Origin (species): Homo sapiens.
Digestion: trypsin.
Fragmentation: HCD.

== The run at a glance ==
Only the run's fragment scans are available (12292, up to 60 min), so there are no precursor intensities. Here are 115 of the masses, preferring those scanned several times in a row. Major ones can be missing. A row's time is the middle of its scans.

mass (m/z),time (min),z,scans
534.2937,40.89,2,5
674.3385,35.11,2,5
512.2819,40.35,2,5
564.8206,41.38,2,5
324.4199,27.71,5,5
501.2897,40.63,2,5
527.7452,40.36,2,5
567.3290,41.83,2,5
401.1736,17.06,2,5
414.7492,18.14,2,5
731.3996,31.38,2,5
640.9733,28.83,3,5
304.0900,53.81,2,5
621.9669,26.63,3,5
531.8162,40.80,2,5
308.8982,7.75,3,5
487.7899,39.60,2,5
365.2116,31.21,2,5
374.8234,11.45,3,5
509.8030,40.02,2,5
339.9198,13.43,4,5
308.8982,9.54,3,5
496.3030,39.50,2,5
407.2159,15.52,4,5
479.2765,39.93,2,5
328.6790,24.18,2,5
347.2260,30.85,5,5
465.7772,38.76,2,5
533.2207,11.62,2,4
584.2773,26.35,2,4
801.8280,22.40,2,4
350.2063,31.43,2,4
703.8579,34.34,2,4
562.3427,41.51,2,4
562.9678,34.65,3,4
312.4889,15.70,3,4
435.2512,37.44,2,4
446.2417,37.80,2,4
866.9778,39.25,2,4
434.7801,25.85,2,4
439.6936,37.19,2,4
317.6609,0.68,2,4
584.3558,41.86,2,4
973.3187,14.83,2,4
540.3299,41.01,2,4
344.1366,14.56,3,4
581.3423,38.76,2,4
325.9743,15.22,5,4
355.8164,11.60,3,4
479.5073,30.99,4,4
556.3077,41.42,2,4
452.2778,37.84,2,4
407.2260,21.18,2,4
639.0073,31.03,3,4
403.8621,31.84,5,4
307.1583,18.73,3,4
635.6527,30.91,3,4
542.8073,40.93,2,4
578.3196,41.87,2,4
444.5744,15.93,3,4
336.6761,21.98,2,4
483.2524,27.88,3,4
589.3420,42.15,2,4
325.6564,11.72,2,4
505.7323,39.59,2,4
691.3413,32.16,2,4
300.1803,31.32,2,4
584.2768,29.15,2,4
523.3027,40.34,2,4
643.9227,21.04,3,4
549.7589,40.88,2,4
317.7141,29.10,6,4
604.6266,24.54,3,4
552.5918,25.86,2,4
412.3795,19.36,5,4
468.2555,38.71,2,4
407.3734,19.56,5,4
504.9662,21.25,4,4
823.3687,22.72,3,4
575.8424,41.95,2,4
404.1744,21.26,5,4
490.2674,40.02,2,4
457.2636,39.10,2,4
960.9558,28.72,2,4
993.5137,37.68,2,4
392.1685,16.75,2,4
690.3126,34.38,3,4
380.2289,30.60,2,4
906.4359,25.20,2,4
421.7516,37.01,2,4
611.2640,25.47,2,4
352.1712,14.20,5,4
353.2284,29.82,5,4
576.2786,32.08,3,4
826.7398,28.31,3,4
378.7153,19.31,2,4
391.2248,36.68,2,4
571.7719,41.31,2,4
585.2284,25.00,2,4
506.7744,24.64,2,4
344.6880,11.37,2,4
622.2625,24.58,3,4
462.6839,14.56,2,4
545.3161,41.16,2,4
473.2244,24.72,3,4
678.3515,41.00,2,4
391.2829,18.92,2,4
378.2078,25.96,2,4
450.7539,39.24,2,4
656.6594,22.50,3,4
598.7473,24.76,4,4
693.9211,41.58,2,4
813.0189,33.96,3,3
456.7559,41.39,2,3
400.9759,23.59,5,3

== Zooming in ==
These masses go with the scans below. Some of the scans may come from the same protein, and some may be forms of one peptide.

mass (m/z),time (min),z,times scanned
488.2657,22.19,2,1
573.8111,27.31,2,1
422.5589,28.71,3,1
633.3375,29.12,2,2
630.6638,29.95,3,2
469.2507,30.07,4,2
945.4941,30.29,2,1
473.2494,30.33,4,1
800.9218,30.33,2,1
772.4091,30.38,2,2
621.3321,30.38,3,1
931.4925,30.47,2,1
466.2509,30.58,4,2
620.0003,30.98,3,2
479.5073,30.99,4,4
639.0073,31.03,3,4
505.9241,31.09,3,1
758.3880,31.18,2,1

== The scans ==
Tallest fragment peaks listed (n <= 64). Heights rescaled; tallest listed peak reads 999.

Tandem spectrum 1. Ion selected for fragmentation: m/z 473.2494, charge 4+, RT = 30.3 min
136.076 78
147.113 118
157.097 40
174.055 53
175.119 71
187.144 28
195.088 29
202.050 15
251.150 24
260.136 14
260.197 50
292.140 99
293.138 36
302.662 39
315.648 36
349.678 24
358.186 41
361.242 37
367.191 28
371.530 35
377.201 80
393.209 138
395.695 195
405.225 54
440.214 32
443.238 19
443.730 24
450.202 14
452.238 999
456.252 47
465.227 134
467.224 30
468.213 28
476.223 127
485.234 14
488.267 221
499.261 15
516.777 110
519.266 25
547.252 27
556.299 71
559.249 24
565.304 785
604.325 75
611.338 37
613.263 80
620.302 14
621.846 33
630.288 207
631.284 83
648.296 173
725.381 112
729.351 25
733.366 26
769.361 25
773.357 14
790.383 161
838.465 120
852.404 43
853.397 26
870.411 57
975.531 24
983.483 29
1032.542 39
Rank 1: W[Dioxidation]KEATIPGHLNSYTIK [90%]
Peak labels: 136.076 is immonium Y, 147.113 is y1, 195.088 is internal GH, 251.150 is internal HL, 260.197 is y2, 292.140 is internal PGH, 315.648 is b5-H2O 2+, 361.242 is y3, 377.201 is y10 3+, 405.225 is internal IPGH, 488.267 is y8 2+, 516.777 is y9 2+, 519.266 is internal PGHLN, 547.252 is b4, 556.299 is y10-H2O 2+, 565.304 is y10 2+, 611.338 is y5, 620.302 is a5, 621.846 is y11 2+, 630.288 is b5-H2O, 648.296 is b5, 725.381 is y6, 838.465 is y7, 975.531 is y8, 1032.542 is y9

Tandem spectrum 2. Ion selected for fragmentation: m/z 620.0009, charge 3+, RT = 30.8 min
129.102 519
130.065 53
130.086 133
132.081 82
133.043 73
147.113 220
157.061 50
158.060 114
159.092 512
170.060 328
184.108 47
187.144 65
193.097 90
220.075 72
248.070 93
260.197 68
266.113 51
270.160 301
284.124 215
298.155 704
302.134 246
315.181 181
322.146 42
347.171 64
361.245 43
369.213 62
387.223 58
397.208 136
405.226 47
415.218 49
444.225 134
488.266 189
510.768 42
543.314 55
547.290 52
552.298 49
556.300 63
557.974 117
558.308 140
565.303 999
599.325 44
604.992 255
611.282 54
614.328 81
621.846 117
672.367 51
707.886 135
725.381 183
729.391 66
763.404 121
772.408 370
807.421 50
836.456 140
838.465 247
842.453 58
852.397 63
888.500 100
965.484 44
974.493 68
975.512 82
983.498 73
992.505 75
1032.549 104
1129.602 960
Relative to scan 1, the neutral mass is about 31.99 Da lighter. Recurring here: scan 1's y2, y3, y6, y7, y8 2+, y9, y10 2+ and y11 2+.
Rank 1: WKEATIPGHLNSYTIK [99%]
Peak labels: 129.102 is y1-H2O, 130.086 is y1-NH3, 147.113 is y1, 159.092 is immonium W, 260.197 is y2, 284.124 is internal EAT-H2O, 298.155 is b2-NH3, 302.134 is internal EAT, 315.181 is b2, 361.245 is y3, 369.213 is internal TIPG, 405.226 is internal IPGH, 415.218 is internal EATI, 444.225 is b3, 488.266 is y8 2+, 510.768 is b9 2+, 556.300 is y10-H2O 2+, 557.974 is y15 3+, 558.308 is b10-H2O 2+, 565.303 is y10 2+, 614.328 is p-NH3 3+, 621.846 is y11 2+, 672.367 is y12 2+, 707.886 is y13 2+, 725.381 is y6, 729.391 is b6, 763.404 is y14-H2O 2+, 772.408 is y14 2+, 836.456 is y15 2+, 838.465 is y7, 1032.549 is y9, 1129.602 is y10

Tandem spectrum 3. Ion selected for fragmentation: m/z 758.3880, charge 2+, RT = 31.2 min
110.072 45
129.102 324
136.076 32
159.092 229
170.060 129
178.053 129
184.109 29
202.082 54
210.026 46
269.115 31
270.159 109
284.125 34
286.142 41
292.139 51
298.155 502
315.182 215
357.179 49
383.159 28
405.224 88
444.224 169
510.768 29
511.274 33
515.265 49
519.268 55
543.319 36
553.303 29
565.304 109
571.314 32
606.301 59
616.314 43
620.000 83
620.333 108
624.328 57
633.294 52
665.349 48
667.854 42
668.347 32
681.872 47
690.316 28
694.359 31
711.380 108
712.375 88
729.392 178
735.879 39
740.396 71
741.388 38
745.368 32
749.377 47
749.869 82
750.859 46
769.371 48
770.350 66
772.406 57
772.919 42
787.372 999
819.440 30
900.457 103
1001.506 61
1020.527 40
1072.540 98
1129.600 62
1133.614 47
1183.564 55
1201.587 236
Compared with scan 2, the neutral mass is about 342.22 Da lighter. Shared peaks include that scan's b2, b3, b6 and b9 2+. Moved by the same mass, divided by the ion's charge: scan 2's y6 to 383.159 (y3 here), y9 to 690.316 (y6 here), y10 to 787.372 (y7 here), y15 2+ to 665.349 (y12 2+ here).
Rank 1: WKEATIPGHLNSY [90%]
Peak labels: 110.072 is immonium H, 136.076 is immonium Y, 159.092 is immonium W, 202.082 is internal NS, 269.115 is y2, 292.139 is internal PGH, 298.155 is b2-NH3, 315.182 is b2, 383.159 is y3, 405.224 is internal IPGH, 444.224 is b3, 510.768 is b9 2+, 511.274 is b9 2+ isotope, 515.265 is b4, 519.268 is internal PGHLN, 606.301 is internal PGHLNS, 616.314 is b5, 624.328 is b11 2+, 633.294 is y5, 665.349 is y12 2+, 667.854 is b12 2+, 690.316 is y6, 711.380 is b6-H2O, 712.375 is b6-NH3, 729.392 is b6, 749.377 is p-H2O 2+, 749.869 is p-NH3 2+, 769.371 is y7-H2O, 770.350 is y7-NH3, 787.372 is y7, 900.457 is y8, 1001.506 is y9, 1020.527 is b9, 1072.540 is y10, 1133.614 is b10, 1183.564 is y11-H2O, 1201.587 is y11

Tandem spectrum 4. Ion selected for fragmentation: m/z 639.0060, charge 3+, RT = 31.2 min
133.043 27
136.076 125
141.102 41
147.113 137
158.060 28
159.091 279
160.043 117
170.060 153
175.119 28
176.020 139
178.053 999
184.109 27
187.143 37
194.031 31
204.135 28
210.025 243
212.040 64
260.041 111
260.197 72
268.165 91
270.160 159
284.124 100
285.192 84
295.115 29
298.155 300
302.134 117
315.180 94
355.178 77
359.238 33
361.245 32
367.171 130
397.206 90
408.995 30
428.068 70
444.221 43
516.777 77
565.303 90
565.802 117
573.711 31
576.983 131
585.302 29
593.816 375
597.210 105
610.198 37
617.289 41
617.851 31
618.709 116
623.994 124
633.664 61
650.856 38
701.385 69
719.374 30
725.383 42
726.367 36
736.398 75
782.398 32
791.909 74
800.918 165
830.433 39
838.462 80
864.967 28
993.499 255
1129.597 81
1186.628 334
Relative to scan 2, this peptide measures about 57.02 Da heavier. The peaks in common include that scan's b2, b3, y1, y2, y3, y6 and y7. Moved by the same mass, divided by the ion's charge: that scan's y8 2+ to 516.777, y10 to 1186.628, y10 2+ to 593.816, y13 2+ to 736.398, y14 2+ to 800.918.
Rank 1: WKEATIPGH[Carbamidomethyl]LNSYTIK [70%]
Peak labels: 136.076 is immonium Y, 147.113 is y1, 159.091 is immonium W, 260.197 is y2, 268.165 is internal IPG, 284.124 is internal EAT-H2O, 298.155 is b2-NH3, 302.134 is internal EAT, 315.180 is b2, 361.245 is y3, 444.221 is b3, 516.777 is y8 2+, 576.983 is y15 3+, 585.302 is y10-NH3 2+, 593.816 is y10 2+, 725.383 is y6, 736.398 is y13 2+, 791.909 is y14-H2O 2+, 800.918 is y14 2+, 838.462 is y7, 864.967 is y15 2+, 1186.628 is y10

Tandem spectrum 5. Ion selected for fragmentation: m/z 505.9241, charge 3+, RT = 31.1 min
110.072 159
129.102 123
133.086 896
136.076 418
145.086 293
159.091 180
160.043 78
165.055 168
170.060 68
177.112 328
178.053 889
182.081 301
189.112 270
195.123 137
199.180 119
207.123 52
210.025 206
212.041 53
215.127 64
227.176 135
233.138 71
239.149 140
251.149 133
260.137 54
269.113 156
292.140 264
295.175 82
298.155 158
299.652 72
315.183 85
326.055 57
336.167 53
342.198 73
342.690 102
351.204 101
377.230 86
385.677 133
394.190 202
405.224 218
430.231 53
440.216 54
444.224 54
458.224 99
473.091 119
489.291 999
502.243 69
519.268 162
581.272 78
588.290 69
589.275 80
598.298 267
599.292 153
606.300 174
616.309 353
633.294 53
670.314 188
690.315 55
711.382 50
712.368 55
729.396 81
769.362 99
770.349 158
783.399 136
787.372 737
Same neutral mass as scan 3, at another charge and at about the same time. Shared peaks include scan 3's b2, b3, b5, b6, y2, y5, y6 and y7.
Rank 1: WKEATIPGHLNSY [99%]
Peak labels: 110.072 is immonium H, 136.076 is immonium Y, 159.091 is immonium W, 182.081 is y1, 269.113 is y2, 292.140 is internal PGH, 298.155 is b2-NH3, 299.652 is b5-H2O 2+, 315.183 is b2, 385.677 is y7-NH3 2+, 394.190 is y7 2+, 405.224 is internal IPGH, 430.231 is internal KEAT, 444.224 is b3, 519.268 is internal PGHLN, 598.298 is b5-H2O, 606.300 is internal PGHLNS, 616.309 is b5, 633.294 is y5, 690.315 is y6, 711.382 is b6-H2O, 712.368 is b6-NH3, 729.396 is b6, 769.362 is y7-H2O, 770.349 is y7-NH3, 787.372 is y7

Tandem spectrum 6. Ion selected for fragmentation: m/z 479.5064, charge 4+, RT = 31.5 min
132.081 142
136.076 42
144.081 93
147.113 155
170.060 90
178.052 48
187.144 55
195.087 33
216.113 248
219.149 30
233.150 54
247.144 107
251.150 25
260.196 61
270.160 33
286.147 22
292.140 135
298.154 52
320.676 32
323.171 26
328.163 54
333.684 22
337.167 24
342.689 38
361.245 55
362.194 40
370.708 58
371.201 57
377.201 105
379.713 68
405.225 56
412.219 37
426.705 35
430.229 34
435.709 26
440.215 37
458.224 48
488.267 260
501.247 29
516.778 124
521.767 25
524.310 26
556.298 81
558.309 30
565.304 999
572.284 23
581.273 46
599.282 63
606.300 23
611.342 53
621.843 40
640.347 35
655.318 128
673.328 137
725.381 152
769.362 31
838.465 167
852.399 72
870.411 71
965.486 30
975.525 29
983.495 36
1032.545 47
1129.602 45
Rank 1: [Carbamidomethyl]-WKEATIPGHLNSYTIK [30%] or WKE[Carbamidomethyl]ATIPGHLNSYTIK [30%] or WK[Carbamidomethyl]EATIPGHLNSYTIK [10%]
Peak labels, assuming the first: 136.076 is immonium Y, 147.113 is y1, 195.087 is internal GH, 216.113 is a1, 251.150 is internal HL, 260.196 is y2, 292.140 is internal PGH, 328.163 is b5-H2O 2+, 337.167 is b5 2+, 361.245 is y3, 377.201 is y10 3+, 405.225 is internal IPGH, 430.229 is internal KEAT, 488.267 is y8 2+, 501.247 is b3, 516.778 is y9 2+, 524.310 is y4, 556.298 is y10-H2O 2+, 565.304 is y10 2+, 572.284 is b4, 606.300 is internal PGHLNS, 611.342 is y5, 621.843 is y11 2+, 655.318 is b5-H2O, 673.328 is b5, 725.381 is y6, 838.465 is y7, 975.525 is y8, 1032.545 is y9, 1129.602 is y10

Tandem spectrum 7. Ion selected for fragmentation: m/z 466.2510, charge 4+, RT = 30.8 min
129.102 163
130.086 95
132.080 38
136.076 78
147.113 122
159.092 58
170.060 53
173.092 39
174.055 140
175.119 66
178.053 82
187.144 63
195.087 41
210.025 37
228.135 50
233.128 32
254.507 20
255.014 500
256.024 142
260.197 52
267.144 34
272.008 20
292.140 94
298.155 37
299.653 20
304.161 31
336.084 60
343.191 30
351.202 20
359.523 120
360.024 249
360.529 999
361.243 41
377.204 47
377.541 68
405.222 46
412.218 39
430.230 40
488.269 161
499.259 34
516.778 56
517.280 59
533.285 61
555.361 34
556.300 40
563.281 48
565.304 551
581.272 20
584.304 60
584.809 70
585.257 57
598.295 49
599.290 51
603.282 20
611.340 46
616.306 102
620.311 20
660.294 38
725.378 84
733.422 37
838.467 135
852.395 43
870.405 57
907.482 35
Rank 1: W[Trp->Kynurenin]KEATIPGHLNSYTIK [25%]
Peak labels: 129.102 is y1-H2O, 130.086 is y1-NH3, 136.076 is immonium Y, 147.113 is y1, 159.092 is immonium W, 260.197 is y2, 292.140 is internal PGH, 361.243 is y3, 377.204 is y10 3+, 405.222 is internal IPGH, 430.230 is internal KEAT, 488.269 is y8 2+, 516.778 is y9 2+, 517.280 is y9 2+ isotope, 556.300 is y10-H2O 2+, 565.304 is y10 2+, 603.282 is b5-NH3, 611.340 is y5, 725.378 is y6, 838.467 is y7

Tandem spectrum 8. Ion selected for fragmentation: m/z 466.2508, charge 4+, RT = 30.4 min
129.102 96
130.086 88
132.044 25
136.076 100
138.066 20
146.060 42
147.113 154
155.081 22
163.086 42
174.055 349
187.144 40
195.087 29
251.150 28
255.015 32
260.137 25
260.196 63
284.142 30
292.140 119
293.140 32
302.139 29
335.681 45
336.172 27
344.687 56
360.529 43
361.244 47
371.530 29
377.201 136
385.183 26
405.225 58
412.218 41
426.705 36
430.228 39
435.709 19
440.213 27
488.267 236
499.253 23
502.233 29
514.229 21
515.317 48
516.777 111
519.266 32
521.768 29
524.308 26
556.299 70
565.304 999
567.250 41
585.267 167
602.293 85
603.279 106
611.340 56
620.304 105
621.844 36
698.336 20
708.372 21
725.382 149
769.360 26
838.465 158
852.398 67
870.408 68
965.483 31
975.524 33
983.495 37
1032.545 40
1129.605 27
Against scan 2, this peptide measures about 3.99 Da heavier. Recurring here: scan 2's y3, y6, y7, y8 2+, y9, y10, y10 2+ and y11 2+.
Rank 1: W[Trp->Kynurenin]KEATIPGHLNSYTIK [85%]
Peak labels: 129.102 is y1-H2O, 130.086 is y1-NH3, 136.076 is immonium Y, 147.113 is y1, 155.081 is internal PG, 163.086 is a1, 195.087 is internal GH, 251.150 is internal HL, 260.196 is y2, 292.140 is internal PGH, 302.139 is b5-NH3 2+, 361.244 is y3, 377.201 is y10 3+, 405.225 is internal IPGH, 430.228 is internal KEAT, 488.267 is y8 2+, 502.233 is b4-NH3, 516.777 is y9 2+, 519.266 is internal PGHLN, 524.308 is y4, 556.299 is y10-H2O 2+, 565.304 is y10 2+, 602.293 is b5-H2O, 603.279 is b5-NH3, 611.340 is y5, 620.304 is b5, 621.844 is y11 2+, 725.382 is y6, 838.465 is y7, 975.524 is y8, 1032.545 is y9, 1129.605 is y10

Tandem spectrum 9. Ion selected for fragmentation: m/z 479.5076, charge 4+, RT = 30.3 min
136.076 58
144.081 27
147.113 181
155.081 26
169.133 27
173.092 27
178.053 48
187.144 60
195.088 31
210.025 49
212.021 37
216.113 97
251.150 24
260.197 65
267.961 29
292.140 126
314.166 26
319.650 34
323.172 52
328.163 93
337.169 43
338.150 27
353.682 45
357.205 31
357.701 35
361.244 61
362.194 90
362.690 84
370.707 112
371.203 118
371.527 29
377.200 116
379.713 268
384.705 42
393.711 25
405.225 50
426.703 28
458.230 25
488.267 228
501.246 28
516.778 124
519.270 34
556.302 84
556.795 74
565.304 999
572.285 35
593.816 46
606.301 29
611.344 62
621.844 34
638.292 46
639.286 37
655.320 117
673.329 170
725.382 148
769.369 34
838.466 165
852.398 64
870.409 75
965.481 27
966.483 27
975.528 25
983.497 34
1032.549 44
Compared with scan 2, the neutral mass is about 57.02 Da heavier. Recurring here: that scan's y2, y3, y6, y7, y8 2+, y9, y10 2+ and y11 2+. Shifted by that mass: that scan's b3 to 501.246.
Rank 1: [Carbamidomethyl]-WKEATIPGHLNSYTIK [60%] or WK[Carbamidomethyl]EATIPGHLNSYTIK [10%] or WKE[Carbamidomethyl]ATIPGHLNSYTIK [5%]
Peak labels, assuming the first: 136.076 is immonium Y, 147.113 is y1, 155.081 is internal PG, 173.092 is internal AT, 195.088 is internal GH, 216.113 is a1, 251.150 is internal HL, 260.197 is y2, 292.140 is internal PGH, 328.163 is b5-H2O 2+, 337.169 is b5 2+, 361.244 is y3, 384.705 is b6-H2O 2+, 393.711 is b6 2+, 405.225 is internal IPGH, 488.267 is y8 2+, 501.246 is b3, 516.778 is y9 2+, 519.270 is internal PGHLN, 556.302 is y10-H2O 2+, 556.795 is y10-NH3 2+, 565.304 is y10 2+, 572.285 is b4, 606.301 is internal PGHLNS, 611.344 is y5, 621.844 is y11 2+, 655.320 is b5-H2O, 673.329 is b5, 725.382 is y6, 769.369 is b13-NH3 2+, 838.466 is y7, 975.528 is y8, 1032.549 is y9

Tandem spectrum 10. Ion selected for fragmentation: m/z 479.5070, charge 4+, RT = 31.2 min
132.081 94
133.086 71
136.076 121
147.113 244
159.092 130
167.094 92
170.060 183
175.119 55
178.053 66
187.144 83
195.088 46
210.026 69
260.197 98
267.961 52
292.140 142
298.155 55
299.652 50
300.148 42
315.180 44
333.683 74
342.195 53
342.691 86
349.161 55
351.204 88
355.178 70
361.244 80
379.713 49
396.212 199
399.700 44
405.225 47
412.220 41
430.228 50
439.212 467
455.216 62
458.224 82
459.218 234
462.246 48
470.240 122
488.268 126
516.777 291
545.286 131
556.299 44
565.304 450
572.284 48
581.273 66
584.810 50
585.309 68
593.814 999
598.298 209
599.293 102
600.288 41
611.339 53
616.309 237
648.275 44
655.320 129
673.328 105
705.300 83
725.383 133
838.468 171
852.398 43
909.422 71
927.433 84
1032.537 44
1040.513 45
Rank 1: WKEATIPGH[Carbamidomethyl]LNSYTIK [35%] or WKE[Carbamidomethyl]ATIPGHLNSYTIK [25%] or [Carbamidomethyl]-WKEATIPGHLNSYTIK [5%]
Peak labels, assuming the first: 136.076 is immonium Y, 147.113 is y1, 159.092 is immonium W, 260.197 is y2, 298.155 is b2-NH3, 299.652 is b5-H2O 2+, 300.148 is b5-NH3 2+, 315.180 is b2, 349.161 is internal PGH[Carbamidomethyl], 361.244 is y3, 396.212 is y10 3+, 430.228 is internal KEAT, 462.246 is internal IPGH[Carbamidomethyl], 516.777 is y8 2+, 545.286 is y9 2+, 584.810 is y10-H2O 2+, 585.309 is y10-H2O 2+ isotope, 593.814 is y10 2+, 598.298 is b5-H2O, 611.339 is y5, 616.309 is b5, 725.383 is y6, 838.468 is y7

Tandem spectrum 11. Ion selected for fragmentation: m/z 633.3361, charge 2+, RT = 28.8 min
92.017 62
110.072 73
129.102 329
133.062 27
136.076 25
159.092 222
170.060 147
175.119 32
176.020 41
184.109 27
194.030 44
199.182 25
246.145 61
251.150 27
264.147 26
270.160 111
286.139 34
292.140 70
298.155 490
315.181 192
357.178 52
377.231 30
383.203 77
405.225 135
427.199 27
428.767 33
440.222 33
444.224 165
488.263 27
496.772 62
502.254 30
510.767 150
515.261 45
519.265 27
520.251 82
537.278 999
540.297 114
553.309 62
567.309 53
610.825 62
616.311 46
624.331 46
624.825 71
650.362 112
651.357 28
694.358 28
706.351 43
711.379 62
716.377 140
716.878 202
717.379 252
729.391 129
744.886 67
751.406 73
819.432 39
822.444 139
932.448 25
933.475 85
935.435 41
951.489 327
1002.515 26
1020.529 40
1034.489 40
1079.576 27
Against scan 5, the neutral mass is about 250.09 Da lighter. The peaks in common include scan 5's b2, b3, b5 and b6. Moved by the same mass: that scan's y5 to 383.203 (y3 here), y6 to 440.222 (y4 here), y7 to 537.278 (y5 here).
Rank 1: WKEATIPGHLN [99%]
Peak labels: 110.072 is immonium H, 133.062 is y1, 159.092 is immonium W, 246.145 is y2, 251.150 is internal HL, 292.140 is internal PGH, 298.155 is b2-NH3, 315.181 is b2, 383.203 is y3, 405.225 is internal IPGH, 427.199 is b3-NH3, 440.222 is y4, 444.224 is b3, 502.254 is b9-NH3 2+, 510.767 is b9 2+, 515.261 is b4, 520.251 is y5-NH3, 537.278 is y5, 540.297 is y10 2+, 567.309 is b10 2+, 616.311 is b5, 624.331 is p-H2O 2+, 624.825 is p-NH3 2+, 650.362 is y6, 711.379 is b6-H2O, 729.391 is b6, 751.406 is y7, 822.444 is y8, 933.475 is y9-H2O, 951.489 is y9, 1002.515 is b9-H2O, 1020.529 is b9, 1079.576 is y10

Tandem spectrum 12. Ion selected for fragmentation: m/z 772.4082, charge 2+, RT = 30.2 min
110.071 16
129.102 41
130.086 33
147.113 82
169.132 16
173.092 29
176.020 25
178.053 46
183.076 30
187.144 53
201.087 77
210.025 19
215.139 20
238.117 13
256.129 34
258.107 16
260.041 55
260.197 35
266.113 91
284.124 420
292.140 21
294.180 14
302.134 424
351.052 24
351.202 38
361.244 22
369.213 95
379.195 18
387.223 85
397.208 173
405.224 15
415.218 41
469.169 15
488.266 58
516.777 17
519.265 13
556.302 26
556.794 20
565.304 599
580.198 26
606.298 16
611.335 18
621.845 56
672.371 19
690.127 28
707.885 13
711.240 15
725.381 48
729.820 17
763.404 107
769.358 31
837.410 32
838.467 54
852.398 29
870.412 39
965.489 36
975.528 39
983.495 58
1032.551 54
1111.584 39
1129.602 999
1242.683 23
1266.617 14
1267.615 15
Relative to scan 2, this peptide measures about 314.18 Da lighter. The peaks in common include scan 2's y7, y8 2+, y9, y10, y10 2+, y11 2+, y12 2+ and y13 2+. Moved by the same mass: that scan's b6 to 415.218 (b4 here).
Rank 1: EATIPGHLNSYTIK [99%]
Peak labels: 110.071 is immonium H, 129.102 is y1-H2O, 130.086 is y1-NH3, 147.113 is y1, 173.092 is a2, 183.076 is b2-H2O, 187.144 is internal TI-CO, 201.087 is b2, 215.139 is internal TI, 260.197 is y2, 284.124 is b3-H2O, 292.140 is internal PGH, 302.134 is b3, 361.244 is y3, 369.213 is internal TIPG, 387.223 is a4, 397.208 is b4-H2O, 405.224 is internal IPGH, 415.218 is b4, 488.266 is y8 2+, 516.777 is y9 2+, 519.265 is internal PGHLN, 556.302 is y10-H2O 2+, 556.794 is y10-NH3 2+, 565.304 is y10 2+, 606.298 is internal PGHLNS, 611.335 is y5, 621.845 is y11 2+, 672.371 is y12 2+, 707.885 is y13 2+, 725.381 is y6, 763.404 is p-H2O 2+, 838.467 is y7, 975.528 is y8, 1032.551 is y9, 1111.584 is y10-H2O, 1129.602 is y10, 1242.683 is y11, 1266.617 is b12-H2O, 1267.615 is b12-H2O isotope

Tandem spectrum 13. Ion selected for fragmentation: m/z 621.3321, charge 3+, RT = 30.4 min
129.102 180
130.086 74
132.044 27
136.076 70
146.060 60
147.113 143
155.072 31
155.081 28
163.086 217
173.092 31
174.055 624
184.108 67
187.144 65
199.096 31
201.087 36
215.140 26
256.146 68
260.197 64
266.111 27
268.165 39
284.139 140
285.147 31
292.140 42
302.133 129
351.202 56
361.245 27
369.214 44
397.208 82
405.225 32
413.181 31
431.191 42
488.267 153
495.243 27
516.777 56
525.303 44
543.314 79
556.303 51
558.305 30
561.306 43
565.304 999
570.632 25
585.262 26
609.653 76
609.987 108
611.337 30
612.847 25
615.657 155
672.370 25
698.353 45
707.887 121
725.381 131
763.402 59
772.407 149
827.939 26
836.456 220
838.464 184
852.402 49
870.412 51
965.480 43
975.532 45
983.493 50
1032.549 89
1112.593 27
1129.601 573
The same neutral mass as scan 8, at another charge and at about the same time. Recurring here: that scan's y6, y7, y8, y8 2+, y9, y9 2+, y10 and y10 2+.
Rank 1: W[Trp->Kynurenin]KEATIPGHLNSYTIK [90%]
Peak labels: 129.102 is y1-H2O, 130.086 is y1-NH3, 136.076 is immonium Y, 147.113 is y1, 155.081 is internal PG, 163.086 is a1, 173.092 is internal AT, 187.144 is internal TI-CO, 201.087 is internal EA, 215.140 is internal TI, 260.197 is y2, 268.165 is internal IPG, 292.140 is internal PGH, 302.133 is internal EAT, 361.245 is y3, 369.214 is internal TIPG, 405.225 is internal IPGH, 431.191 is b3-NH3, 488.267 is y8 2+, 516.777 is y9 2+, 556.303 is y10-H2O 2+, 565.304 is y10 2+, 611.337 is y5, 612.847 is y11-H2O 2+, 615.657 is p-NH3 3+, 672.370 is y12 2+, 707.887 is y13 2+, 725.381 is y6, 763.402 is y14-H2O 2+, 772.407 is y14 2+, 827.939 is y15-NH3 2+, 836.456 is y15 2+, 838.464 is y7, 975.532 is y8, 1032.549 is y9, 1129.601 is y10

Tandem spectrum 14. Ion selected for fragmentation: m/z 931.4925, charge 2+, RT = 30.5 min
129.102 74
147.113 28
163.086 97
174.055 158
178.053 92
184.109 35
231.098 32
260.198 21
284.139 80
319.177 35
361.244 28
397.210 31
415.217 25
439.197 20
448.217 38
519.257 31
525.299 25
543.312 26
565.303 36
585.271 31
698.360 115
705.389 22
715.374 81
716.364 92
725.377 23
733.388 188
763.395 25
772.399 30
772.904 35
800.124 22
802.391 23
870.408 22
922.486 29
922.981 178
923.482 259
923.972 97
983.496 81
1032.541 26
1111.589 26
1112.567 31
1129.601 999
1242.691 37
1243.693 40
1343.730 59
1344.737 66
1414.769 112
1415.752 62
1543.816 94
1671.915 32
Same neutral mass as scan 8, at another charge and at about the same time. The peaks in common include that scan's y1, y2, y3, y6, y9, y10 and y10 2+.
Rank 1: W[Trp->Kynurenin]KEATIPGHLNSYTIK [90%]
Peak labels: 129.102 is y1-H2O, 147.113 is y1, 163.086 is a1, 260.198 is y2, 319.177 is b2, 361.244 is y3, 415.217 is internal EATI, 448.217 is b3, 519.257 is b4, 565.303 is y10 2+, 705.389 is a6, 715.374 is b6-H2O, 716.364 is b6-NH3, 725.377 is y6, 733.388 is b6, 763.395 is y14-H2O 2+, 772.399 is y14 2+, 772.904 is y14 2+ isotope, 922.486 is p-H2O 2+, 922.981 is p-NH3 2+, 923.482 is p-NH3 2+ isotope, 1032.541 is y9, 1111.589 is y10-H2O, 1112.567 is y10-NH3, 1129.601 is y10, 1242.691 is y11, 1243.693 is y11 isotope, 1343.730 is y12, 1344.737 is y12 isotope, 1414.769 is y13, 1543.816 is y14, 1671.915 is y15

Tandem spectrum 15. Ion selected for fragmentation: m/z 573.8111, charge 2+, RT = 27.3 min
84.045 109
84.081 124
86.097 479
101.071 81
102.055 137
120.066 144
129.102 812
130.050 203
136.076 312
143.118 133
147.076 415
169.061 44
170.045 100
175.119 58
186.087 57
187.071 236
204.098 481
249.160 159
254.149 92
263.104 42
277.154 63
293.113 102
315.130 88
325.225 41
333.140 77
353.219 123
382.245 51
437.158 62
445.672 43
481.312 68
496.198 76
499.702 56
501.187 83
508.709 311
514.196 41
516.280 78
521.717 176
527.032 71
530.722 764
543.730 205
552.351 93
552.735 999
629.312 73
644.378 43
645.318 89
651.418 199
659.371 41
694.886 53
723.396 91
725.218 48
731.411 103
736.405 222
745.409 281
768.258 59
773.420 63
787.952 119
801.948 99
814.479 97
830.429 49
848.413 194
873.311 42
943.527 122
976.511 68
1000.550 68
Rank 1: GLKPGVVYEGQ [99%]
Peak labels: 84.045 is immonium E-H2O, 84.081 is immonium K-NH3, 86.097 is immonium L/I, 101.071 is immonium Q, 102.055 is immonium E, 130.050 is y1-NH3, 136.076 is immonium Y, 143.118 is a2, 147.076 is y1, 186.087 is y2-H2O, 187.071 is y2-NH3, 204.098 is y2, 254.149 is internal PGV, 315.130 is y3-H2O, 333.140 is y3, 353.219 is internal PGVV, 382.245 is internal KPGV, 496.198 is y4, 516.280 is internal PGVVY, 552.351 is b6, 651.418 is b7, 814.479 is b8, 848.413 is y8, 943.527 is b9, 976.511 is y9, 1000.550 is b10

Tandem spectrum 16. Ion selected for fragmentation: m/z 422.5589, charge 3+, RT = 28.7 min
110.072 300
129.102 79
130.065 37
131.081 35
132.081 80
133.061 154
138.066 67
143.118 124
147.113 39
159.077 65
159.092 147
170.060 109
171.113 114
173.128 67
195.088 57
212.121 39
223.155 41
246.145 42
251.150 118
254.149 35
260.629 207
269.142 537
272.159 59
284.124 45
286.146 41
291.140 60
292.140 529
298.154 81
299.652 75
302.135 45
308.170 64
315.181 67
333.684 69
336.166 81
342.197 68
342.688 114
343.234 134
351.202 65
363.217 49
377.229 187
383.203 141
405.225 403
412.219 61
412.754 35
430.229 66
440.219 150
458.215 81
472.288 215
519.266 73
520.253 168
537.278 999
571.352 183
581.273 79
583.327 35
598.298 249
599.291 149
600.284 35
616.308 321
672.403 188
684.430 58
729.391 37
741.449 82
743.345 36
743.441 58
The same neutral mass as scan 11, in a different charge state and at about the same time. Shared peaks include scan 11's b2, b5, b6, y1, y2, y3 and y5.
Rank 1: WKEATIPGHLN [99%]
Peak labels: 110.072 is immonium H, 133.061 is y1, 159.092 is immonium W, 195.088 is internal GH, 223.155 is internal HL-CO, 246.145 is y2, 251.150 is internal HL, 260.629 is y5-NH3 2+, 269.142 is y5 2+, 284.124 is internal EAT-H2O, 292.140 is internal PGH, 298.154 is b2-NH3, 299.652 is b5-H2O 2+, 302.135 is internal EAT, 308.170 is internal GHL, 315.181 is b2, 383.203 is y3, 405.225 is internal IPGH, 430.229 is internal KEAT, 520.253 is y5-NH3, 537.278 is y5, 598.298 is b5-H2O, 616.308 is b5, 729.391 is b6

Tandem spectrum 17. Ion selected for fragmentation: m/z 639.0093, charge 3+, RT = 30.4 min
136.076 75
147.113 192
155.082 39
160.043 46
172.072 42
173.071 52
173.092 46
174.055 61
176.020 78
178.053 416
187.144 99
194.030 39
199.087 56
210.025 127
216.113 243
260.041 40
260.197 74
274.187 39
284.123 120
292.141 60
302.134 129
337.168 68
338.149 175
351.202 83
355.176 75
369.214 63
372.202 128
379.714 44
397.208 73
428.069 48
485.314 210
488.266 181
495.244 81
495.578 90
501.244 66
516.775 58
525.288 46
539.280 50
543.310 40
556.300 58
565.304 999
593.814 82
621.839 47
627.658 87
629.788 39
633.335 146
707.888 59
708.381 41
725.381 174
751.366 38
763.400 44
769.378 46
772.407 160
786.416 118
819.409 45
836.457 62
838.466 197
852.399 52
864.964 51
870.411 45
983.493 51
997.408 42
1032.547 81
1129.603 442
Rank 1: WK[Carbamidomethyl]EATIPGHLNSYTIK [50%] or [Carbamidomethyl]-WKEATIPGHLNSYTIK [25%]
Peak labels, assuming the first: 136.076 is immonium Y, 147.113 is y1, 155.082 is internal PG, 173.092 is internal AT, 260.197 is y2, 284.123 is internal EAT-H2O, 292.141 is internal PGH, 302.134 is internal EAT, 337.168 is b5 2+, 355.176 is b2-NH3, 369.214 is internal TIPG, 372.202 is b2, 488.266 is y8 2+, 501.244 is b3, 516.775 is y9 2+, 539.280 is b9 2+, 556.300 is y10-H2O 2+, 565.304 is y10 2+, 621.839 is y11 2+, 633.335 is p-NH3 3+, 707.888 is y13 2+, 725.381 is y6, 763.400 is y14-H2O 2+, 769.378 is b6-NH3, 772.407 is y14 2+, 786.416 is b6, 819.409 is b14-H2O 2+, 838.466 is y7, 864.964 is y15 2+, 1032.547 is y9, 1129.603 is y10

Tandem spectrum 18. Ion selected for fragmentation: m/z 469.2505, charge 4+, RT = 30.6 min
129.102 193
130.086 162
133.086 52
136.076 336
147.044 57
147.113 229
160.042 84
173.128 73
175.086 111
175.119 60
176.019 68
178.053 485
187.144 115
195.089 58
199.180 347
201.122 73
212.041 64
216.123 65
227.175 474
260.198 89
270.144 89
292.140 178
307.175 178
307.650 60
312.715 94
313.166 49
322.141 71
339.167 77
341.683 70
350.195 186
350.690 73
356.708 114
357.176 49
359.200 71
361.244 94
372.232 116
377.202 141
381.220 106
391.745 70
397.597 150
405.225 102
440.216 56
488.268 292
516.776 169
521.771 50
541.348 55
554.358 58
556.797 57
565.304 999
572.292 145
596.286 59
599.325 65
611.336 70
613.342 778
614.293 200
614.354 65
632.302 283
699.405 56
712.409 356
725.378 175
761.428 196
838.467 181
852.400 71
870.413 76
Relative to scan 2, the neutral mass is about 15.99 Da heavier. Recurring here: that scan's y1, y2, y3, y6, y7, y8 2+ and y10 2+.
Rank 1: W[Oxidation]KEATIPGHLNSYTIK [70%]
Peak labels: 129.102 is y1-H2O, 130.086 is y1-NH3, 136.076 is immonium Y, 147.113 is y1, 175.086 is a1, 195.089 is internal GH, 260.198 is y2, 292.140 is internal PGH, 307.650 is b5-H2O 2+, 313.166 is b2-H2O, 361.244 is y3, 377.202 is y10 3+, 405.225 is internal IPGH, 488.268 is y8 2+, 516.776 is y9 2+, 556.797 is y10-NH3 2+, 565.304 is y10 2+, 611.336 is y5, 614.293 is b5-H2O, 632.302 is b5, 725.378 is y6, 838.467 is y7

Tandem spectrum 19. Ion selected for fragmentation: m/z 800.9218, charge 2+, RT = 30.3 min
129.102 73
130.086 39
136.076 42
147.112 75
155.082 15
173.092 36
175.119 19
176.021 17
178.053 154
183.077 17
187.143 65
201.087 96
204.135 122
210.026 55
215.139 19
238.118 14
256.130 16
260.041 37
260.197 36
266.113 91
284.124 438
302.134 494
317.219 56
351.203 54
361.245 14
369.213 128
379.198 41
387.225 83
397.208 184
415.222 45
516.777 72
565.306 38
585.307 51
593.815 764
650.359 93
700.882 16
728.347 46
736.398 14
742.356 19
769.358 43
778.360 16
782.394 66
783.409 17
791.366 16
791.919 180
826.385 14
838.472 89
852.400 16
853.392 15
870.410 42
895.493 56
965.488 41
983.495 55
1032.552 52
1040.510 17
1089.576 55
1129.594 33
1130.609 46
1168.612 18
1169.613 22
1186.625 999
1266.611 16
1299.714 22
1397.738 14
Rank 1: EATIPGH[Carbamidomethyl]LNSYTIK [45%]
Peak labels: 129.102 is y1-H2O, 130.086 is y1-NH3, 136.076 is immonium Y, 147.112 is y1, 155.082 is internal PG, 173.092 is a2, 183.077 is b2-H2O, 187.143 is internal TI-CO, 201.087 is b2, 215.139 is internal TI, 260.197 is y2, 284.124 is b3-H2O, 302.134 is b3, 361.245 is y3, 369.213 is internal TIPG, 387.225 is a4, 397.208 is b4-H2O, 415.222 is b4, 516.777 is y8 2+, 585.307 is y10-NH3 2+, 593.815 is y10 2+, 650.359 is y11 2+, 700.882 is y12 2+, 736.398 is y13 2+, 791.919 is p-H2O 2+, 838.472 is y7, 1032.552 is y8, 1089.576 is y9, 1168.612 is y10-H2O, 1169.613 is y10-NH3, 1186.625 is y10, 1299.714 is y11

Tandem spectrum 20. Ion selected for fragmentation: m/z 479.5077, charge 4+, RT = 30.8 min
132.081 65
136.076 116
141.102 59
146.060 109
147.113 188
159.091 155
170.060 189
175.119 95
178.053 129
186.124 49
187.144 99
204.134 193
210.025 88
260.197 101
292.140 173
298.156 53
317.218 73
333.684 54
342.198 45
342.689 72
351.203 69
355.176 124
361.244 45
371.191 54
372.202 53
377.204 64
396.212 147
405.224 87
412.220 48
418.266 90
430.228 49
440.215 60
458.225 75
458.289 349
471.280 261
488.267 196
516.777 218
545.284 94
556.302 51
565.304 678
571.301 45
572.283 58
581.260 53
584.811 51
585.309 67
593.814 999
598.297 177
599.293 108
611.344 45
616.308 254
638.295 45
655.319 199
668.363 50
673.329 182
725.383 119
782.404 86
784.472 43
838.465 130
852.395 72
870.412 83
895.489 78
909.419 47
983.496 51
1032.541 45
Rank 1: [Carbamidomethyl]-WKEATIPGHLNSYTIK [35%] or WK[Carbamidomethyl]EATIPGHLNSYTIK [35%]
Peak labels, assuming the first: 136.076 is immonium Y, 147.113 is y1, 159.091 is immonium W, 260.197 is y2, 292.140 is internal PGH, 355.176 is b2-NH3, 361.244 is y3, 372.202 is b2, 377.204 is y10 3+, 405.224 is internal IPGH, 430.228 is internal KEAT, 488.267 is y8 2+, 516.777 is y9 2+, 556.302 is y10-H2O 2+, 565.304 is y10 2+, 572.283 is b4, 611.344 is y5, 655.319 is b5-H2O, 673.329 is b5, 725.383 is y6, 838.465 is y7, 1032.541 is y9

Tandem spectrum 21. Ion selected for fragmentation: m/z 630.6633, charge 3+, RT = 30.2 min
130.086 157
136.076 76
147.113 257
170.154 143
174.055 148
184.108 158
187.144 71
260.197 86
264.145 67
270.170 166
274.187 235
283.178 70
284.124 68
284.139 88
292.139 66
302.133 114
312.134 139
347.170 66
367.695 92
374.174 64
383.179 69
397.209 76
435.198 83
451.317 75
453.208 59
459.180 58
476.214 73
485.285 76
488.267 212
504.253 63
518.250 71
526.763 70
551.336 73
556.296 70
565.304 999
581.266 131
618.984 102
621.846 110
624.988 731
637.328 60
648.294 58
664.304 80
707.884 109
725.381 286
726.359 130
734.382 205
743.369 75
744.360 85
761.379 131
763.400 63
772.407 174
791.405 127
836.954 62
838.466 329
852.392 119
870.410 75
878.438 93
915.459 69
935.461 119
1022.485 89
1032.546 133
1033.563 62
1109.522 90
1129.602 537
Same neutral mass as scan 1, in a different charge state and at about the same time. Shared peaks include that scan's y1, y2, y6, y7, y8 2+, y9, y10 2+ and y11 2+.
Rank 1: W[Dioxidation]KEATIPGHLNSYTIK [90%]
Peak labels: 130.086 is y1-NH3, 136.076 is immonium Y, 147.113 is y1, 260.197 is y2, 284.124 is internal EAT-H2O, 292.139 is internal PGH, 302.133 is internal EAT, 347.170 is b2, 476.214 is b3, 488.267 is y8 2+, 518.250 is b9-NH3 2+, 526.763 is b9 2+, 556.296 is y10-H2O 2+, 565.304 is y10 2+, 621.846 is y11 2+, 624.988 is p-NH3 3+, 648.294 is b5, 707.884 is y13 2+, 725.381 is y6, 743.369 is b6-H2O, 744.360 is b6-NH3, 761.379 is b6, 763.400 is y14-H2O 2+, 772.407 is y14 2+, 838.466 is y7, 915.459 is b8, 1032.546 is y9, 1129.602 is y10

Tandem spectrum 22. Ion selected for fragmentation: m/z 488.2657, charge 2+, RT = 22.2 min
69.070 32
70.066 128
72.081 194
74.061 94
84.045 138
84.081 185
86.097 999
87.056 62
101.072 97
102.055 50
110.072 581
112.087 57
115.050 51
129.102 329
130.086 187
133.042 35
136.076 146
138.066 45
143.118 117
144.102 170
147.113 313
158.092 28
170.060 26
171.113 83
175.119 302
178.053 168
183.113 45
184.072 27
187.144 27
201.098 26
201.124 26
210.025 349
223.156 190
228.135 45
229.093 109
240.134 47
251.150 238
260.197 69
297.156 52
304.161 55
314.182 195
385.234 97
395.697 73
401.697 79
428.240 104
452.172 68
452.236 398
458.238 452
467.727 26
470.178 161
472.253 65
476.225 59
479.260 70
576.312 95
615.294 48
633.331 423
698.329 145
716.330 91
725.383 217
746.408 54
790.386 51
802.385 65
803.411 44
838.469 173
Relative to scan 12, this peptide measures about 568.28 Da lighter. The peaks in common include scan 12's y1, y2, y6 and y7.
Rank 1: HLNSYTIK [98%]
Peak labels: 74.061 is immonium T, 84.081 is immonium K-NH3, 86.097 is immonium L/I, 87.056 is immonium N, 110.072 is immonium H, 129.102 is y1-H2O, 130.086 is y1-NH3, 136.076 is immonium Y, 147.113 is y1, 223.156 is a2, 251.150 is b2, 260.197 is y2, 479.260 is p-H2O 2+, 615.294 is b5, 698.329 is b6-H2O, 716.330 is b6, 725.383 is y6, 838.469 is y7

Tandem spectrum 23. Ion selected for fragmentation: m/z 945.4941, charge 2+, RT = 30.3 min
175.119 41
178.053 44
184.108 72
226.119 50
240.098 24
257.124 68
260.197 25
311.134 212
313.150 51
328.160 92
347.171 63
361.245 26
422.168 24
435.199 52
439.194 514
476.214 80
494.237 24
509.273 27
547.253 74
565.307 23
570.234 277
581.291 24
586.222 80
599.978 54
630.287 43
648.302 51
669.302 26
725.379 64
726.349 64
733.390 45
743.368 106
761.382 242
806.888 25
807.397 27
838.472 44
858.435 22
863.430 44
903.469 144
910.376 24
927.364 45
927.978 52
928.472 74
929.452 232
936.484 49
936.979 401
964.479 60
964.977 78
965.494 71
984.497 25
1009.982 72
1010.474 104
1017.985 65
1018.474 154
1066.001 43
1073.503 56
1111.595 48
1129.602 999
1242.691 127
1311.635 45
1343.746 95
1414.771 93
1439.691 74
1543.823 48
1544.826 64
The same neutral mass as scan 1, at another charge and at about the same time. Recurring here: that scan's b4, b5, y2, y3, y6, y7 and y10 2+.
Rank 1: W[Dioxidation]KEATIPGHLNSYTIK [90%]
Peak labels: 260.197 is y2, 347.171 is b2, 361.245 is y3, 476.214 is b3, 547.253 is b4, 565.307 is y10 2+, 630.287 is b5-H2O, 648.302 is b5, 725.379 is y6, 733.390 is a6, 743.368 is b6-H2O, 761.382 is b6, 806.888 is b14-H2O 2+, 807.397 is b14-NH3 2+, 838.472 is y7, 858.435 is b7, 863.430 is b15-H2O 2+, 936.484 is p-H2O 2+, 936.979 is p-NH3 2+, 1111.595 is y10-H2O, 1129.602 is y10, 1242.691 is y11, 1343.746 is y12, 1414.771 is y13, 1543.823 is y14, 1544.826 is y14 isotope

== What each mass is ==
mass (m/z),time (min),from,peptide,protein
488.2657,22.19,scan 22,HLNSYTIK,FN1
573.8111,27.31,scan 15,GLKPGVVYEGQ,FN1
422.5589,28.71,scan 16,WKEATIPGHLN,FN1
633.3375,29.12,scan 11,WKEATIPGHLN,FN1
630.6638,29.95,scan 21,W[Dioxidation]KEATIPGHLNSYTIK,FN1
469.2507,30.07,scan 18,W[Oxidation]KEATIPGHLNSYTIK (uncertain),"FN1, if the peptide is right"
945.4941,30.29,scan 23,W[Dioxidation]KEATIPGHLNSYTIK,FN1
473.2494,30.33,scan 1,W[Dioxidation]KEATIPGHLNSYTIK,FN1
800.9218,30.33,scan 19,EATIPGH[Carbamidomethyl]LNSYTIK (only a guess),"FN1, if the peptide is right"
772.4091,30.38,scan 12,EATIPGHLNSYTIK,FN1
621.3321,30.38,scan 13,W[Trp->Kynurenin]KEATIPGHLNSYTIK,FN1
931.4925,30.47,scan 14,W[Trp->Kynurenin]KEATIPGHLNSYTIK,FN1
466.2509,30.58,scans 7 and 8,W[Trp->Kynurenin]KEATIPGHLNSYTIK,FN1
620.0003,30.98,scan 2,WKEATIPGHLNSYTIK,FN1
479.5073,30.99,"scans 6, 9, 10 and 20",[Carbamidomethyl]-WKEATIPGHLNSYTIK (uncertain),"FN1, if the peptide is right"
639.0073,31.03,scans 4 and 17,WKEATIPGH[Carbamidomethyl]LNSYTIK (uncertain),"FN1, if the peptide is right"
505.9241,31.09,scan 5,WKEATIPGHLNSY,FN1
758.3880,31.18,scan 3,WKEATIPGHLNSY,FN1

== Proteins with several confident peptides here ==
- Scans 1, 2, 3, 5, 8, 11, 12, 13, 14, 15, 16, 21, 22 and 23: 6 peptides of Fibronectin (FN1, P02751). These scans cover residues 654-680 of its 2477 residues. Scans 4, 6, 7, 9, 10, 17, 18, 19 and 20 may belong here too.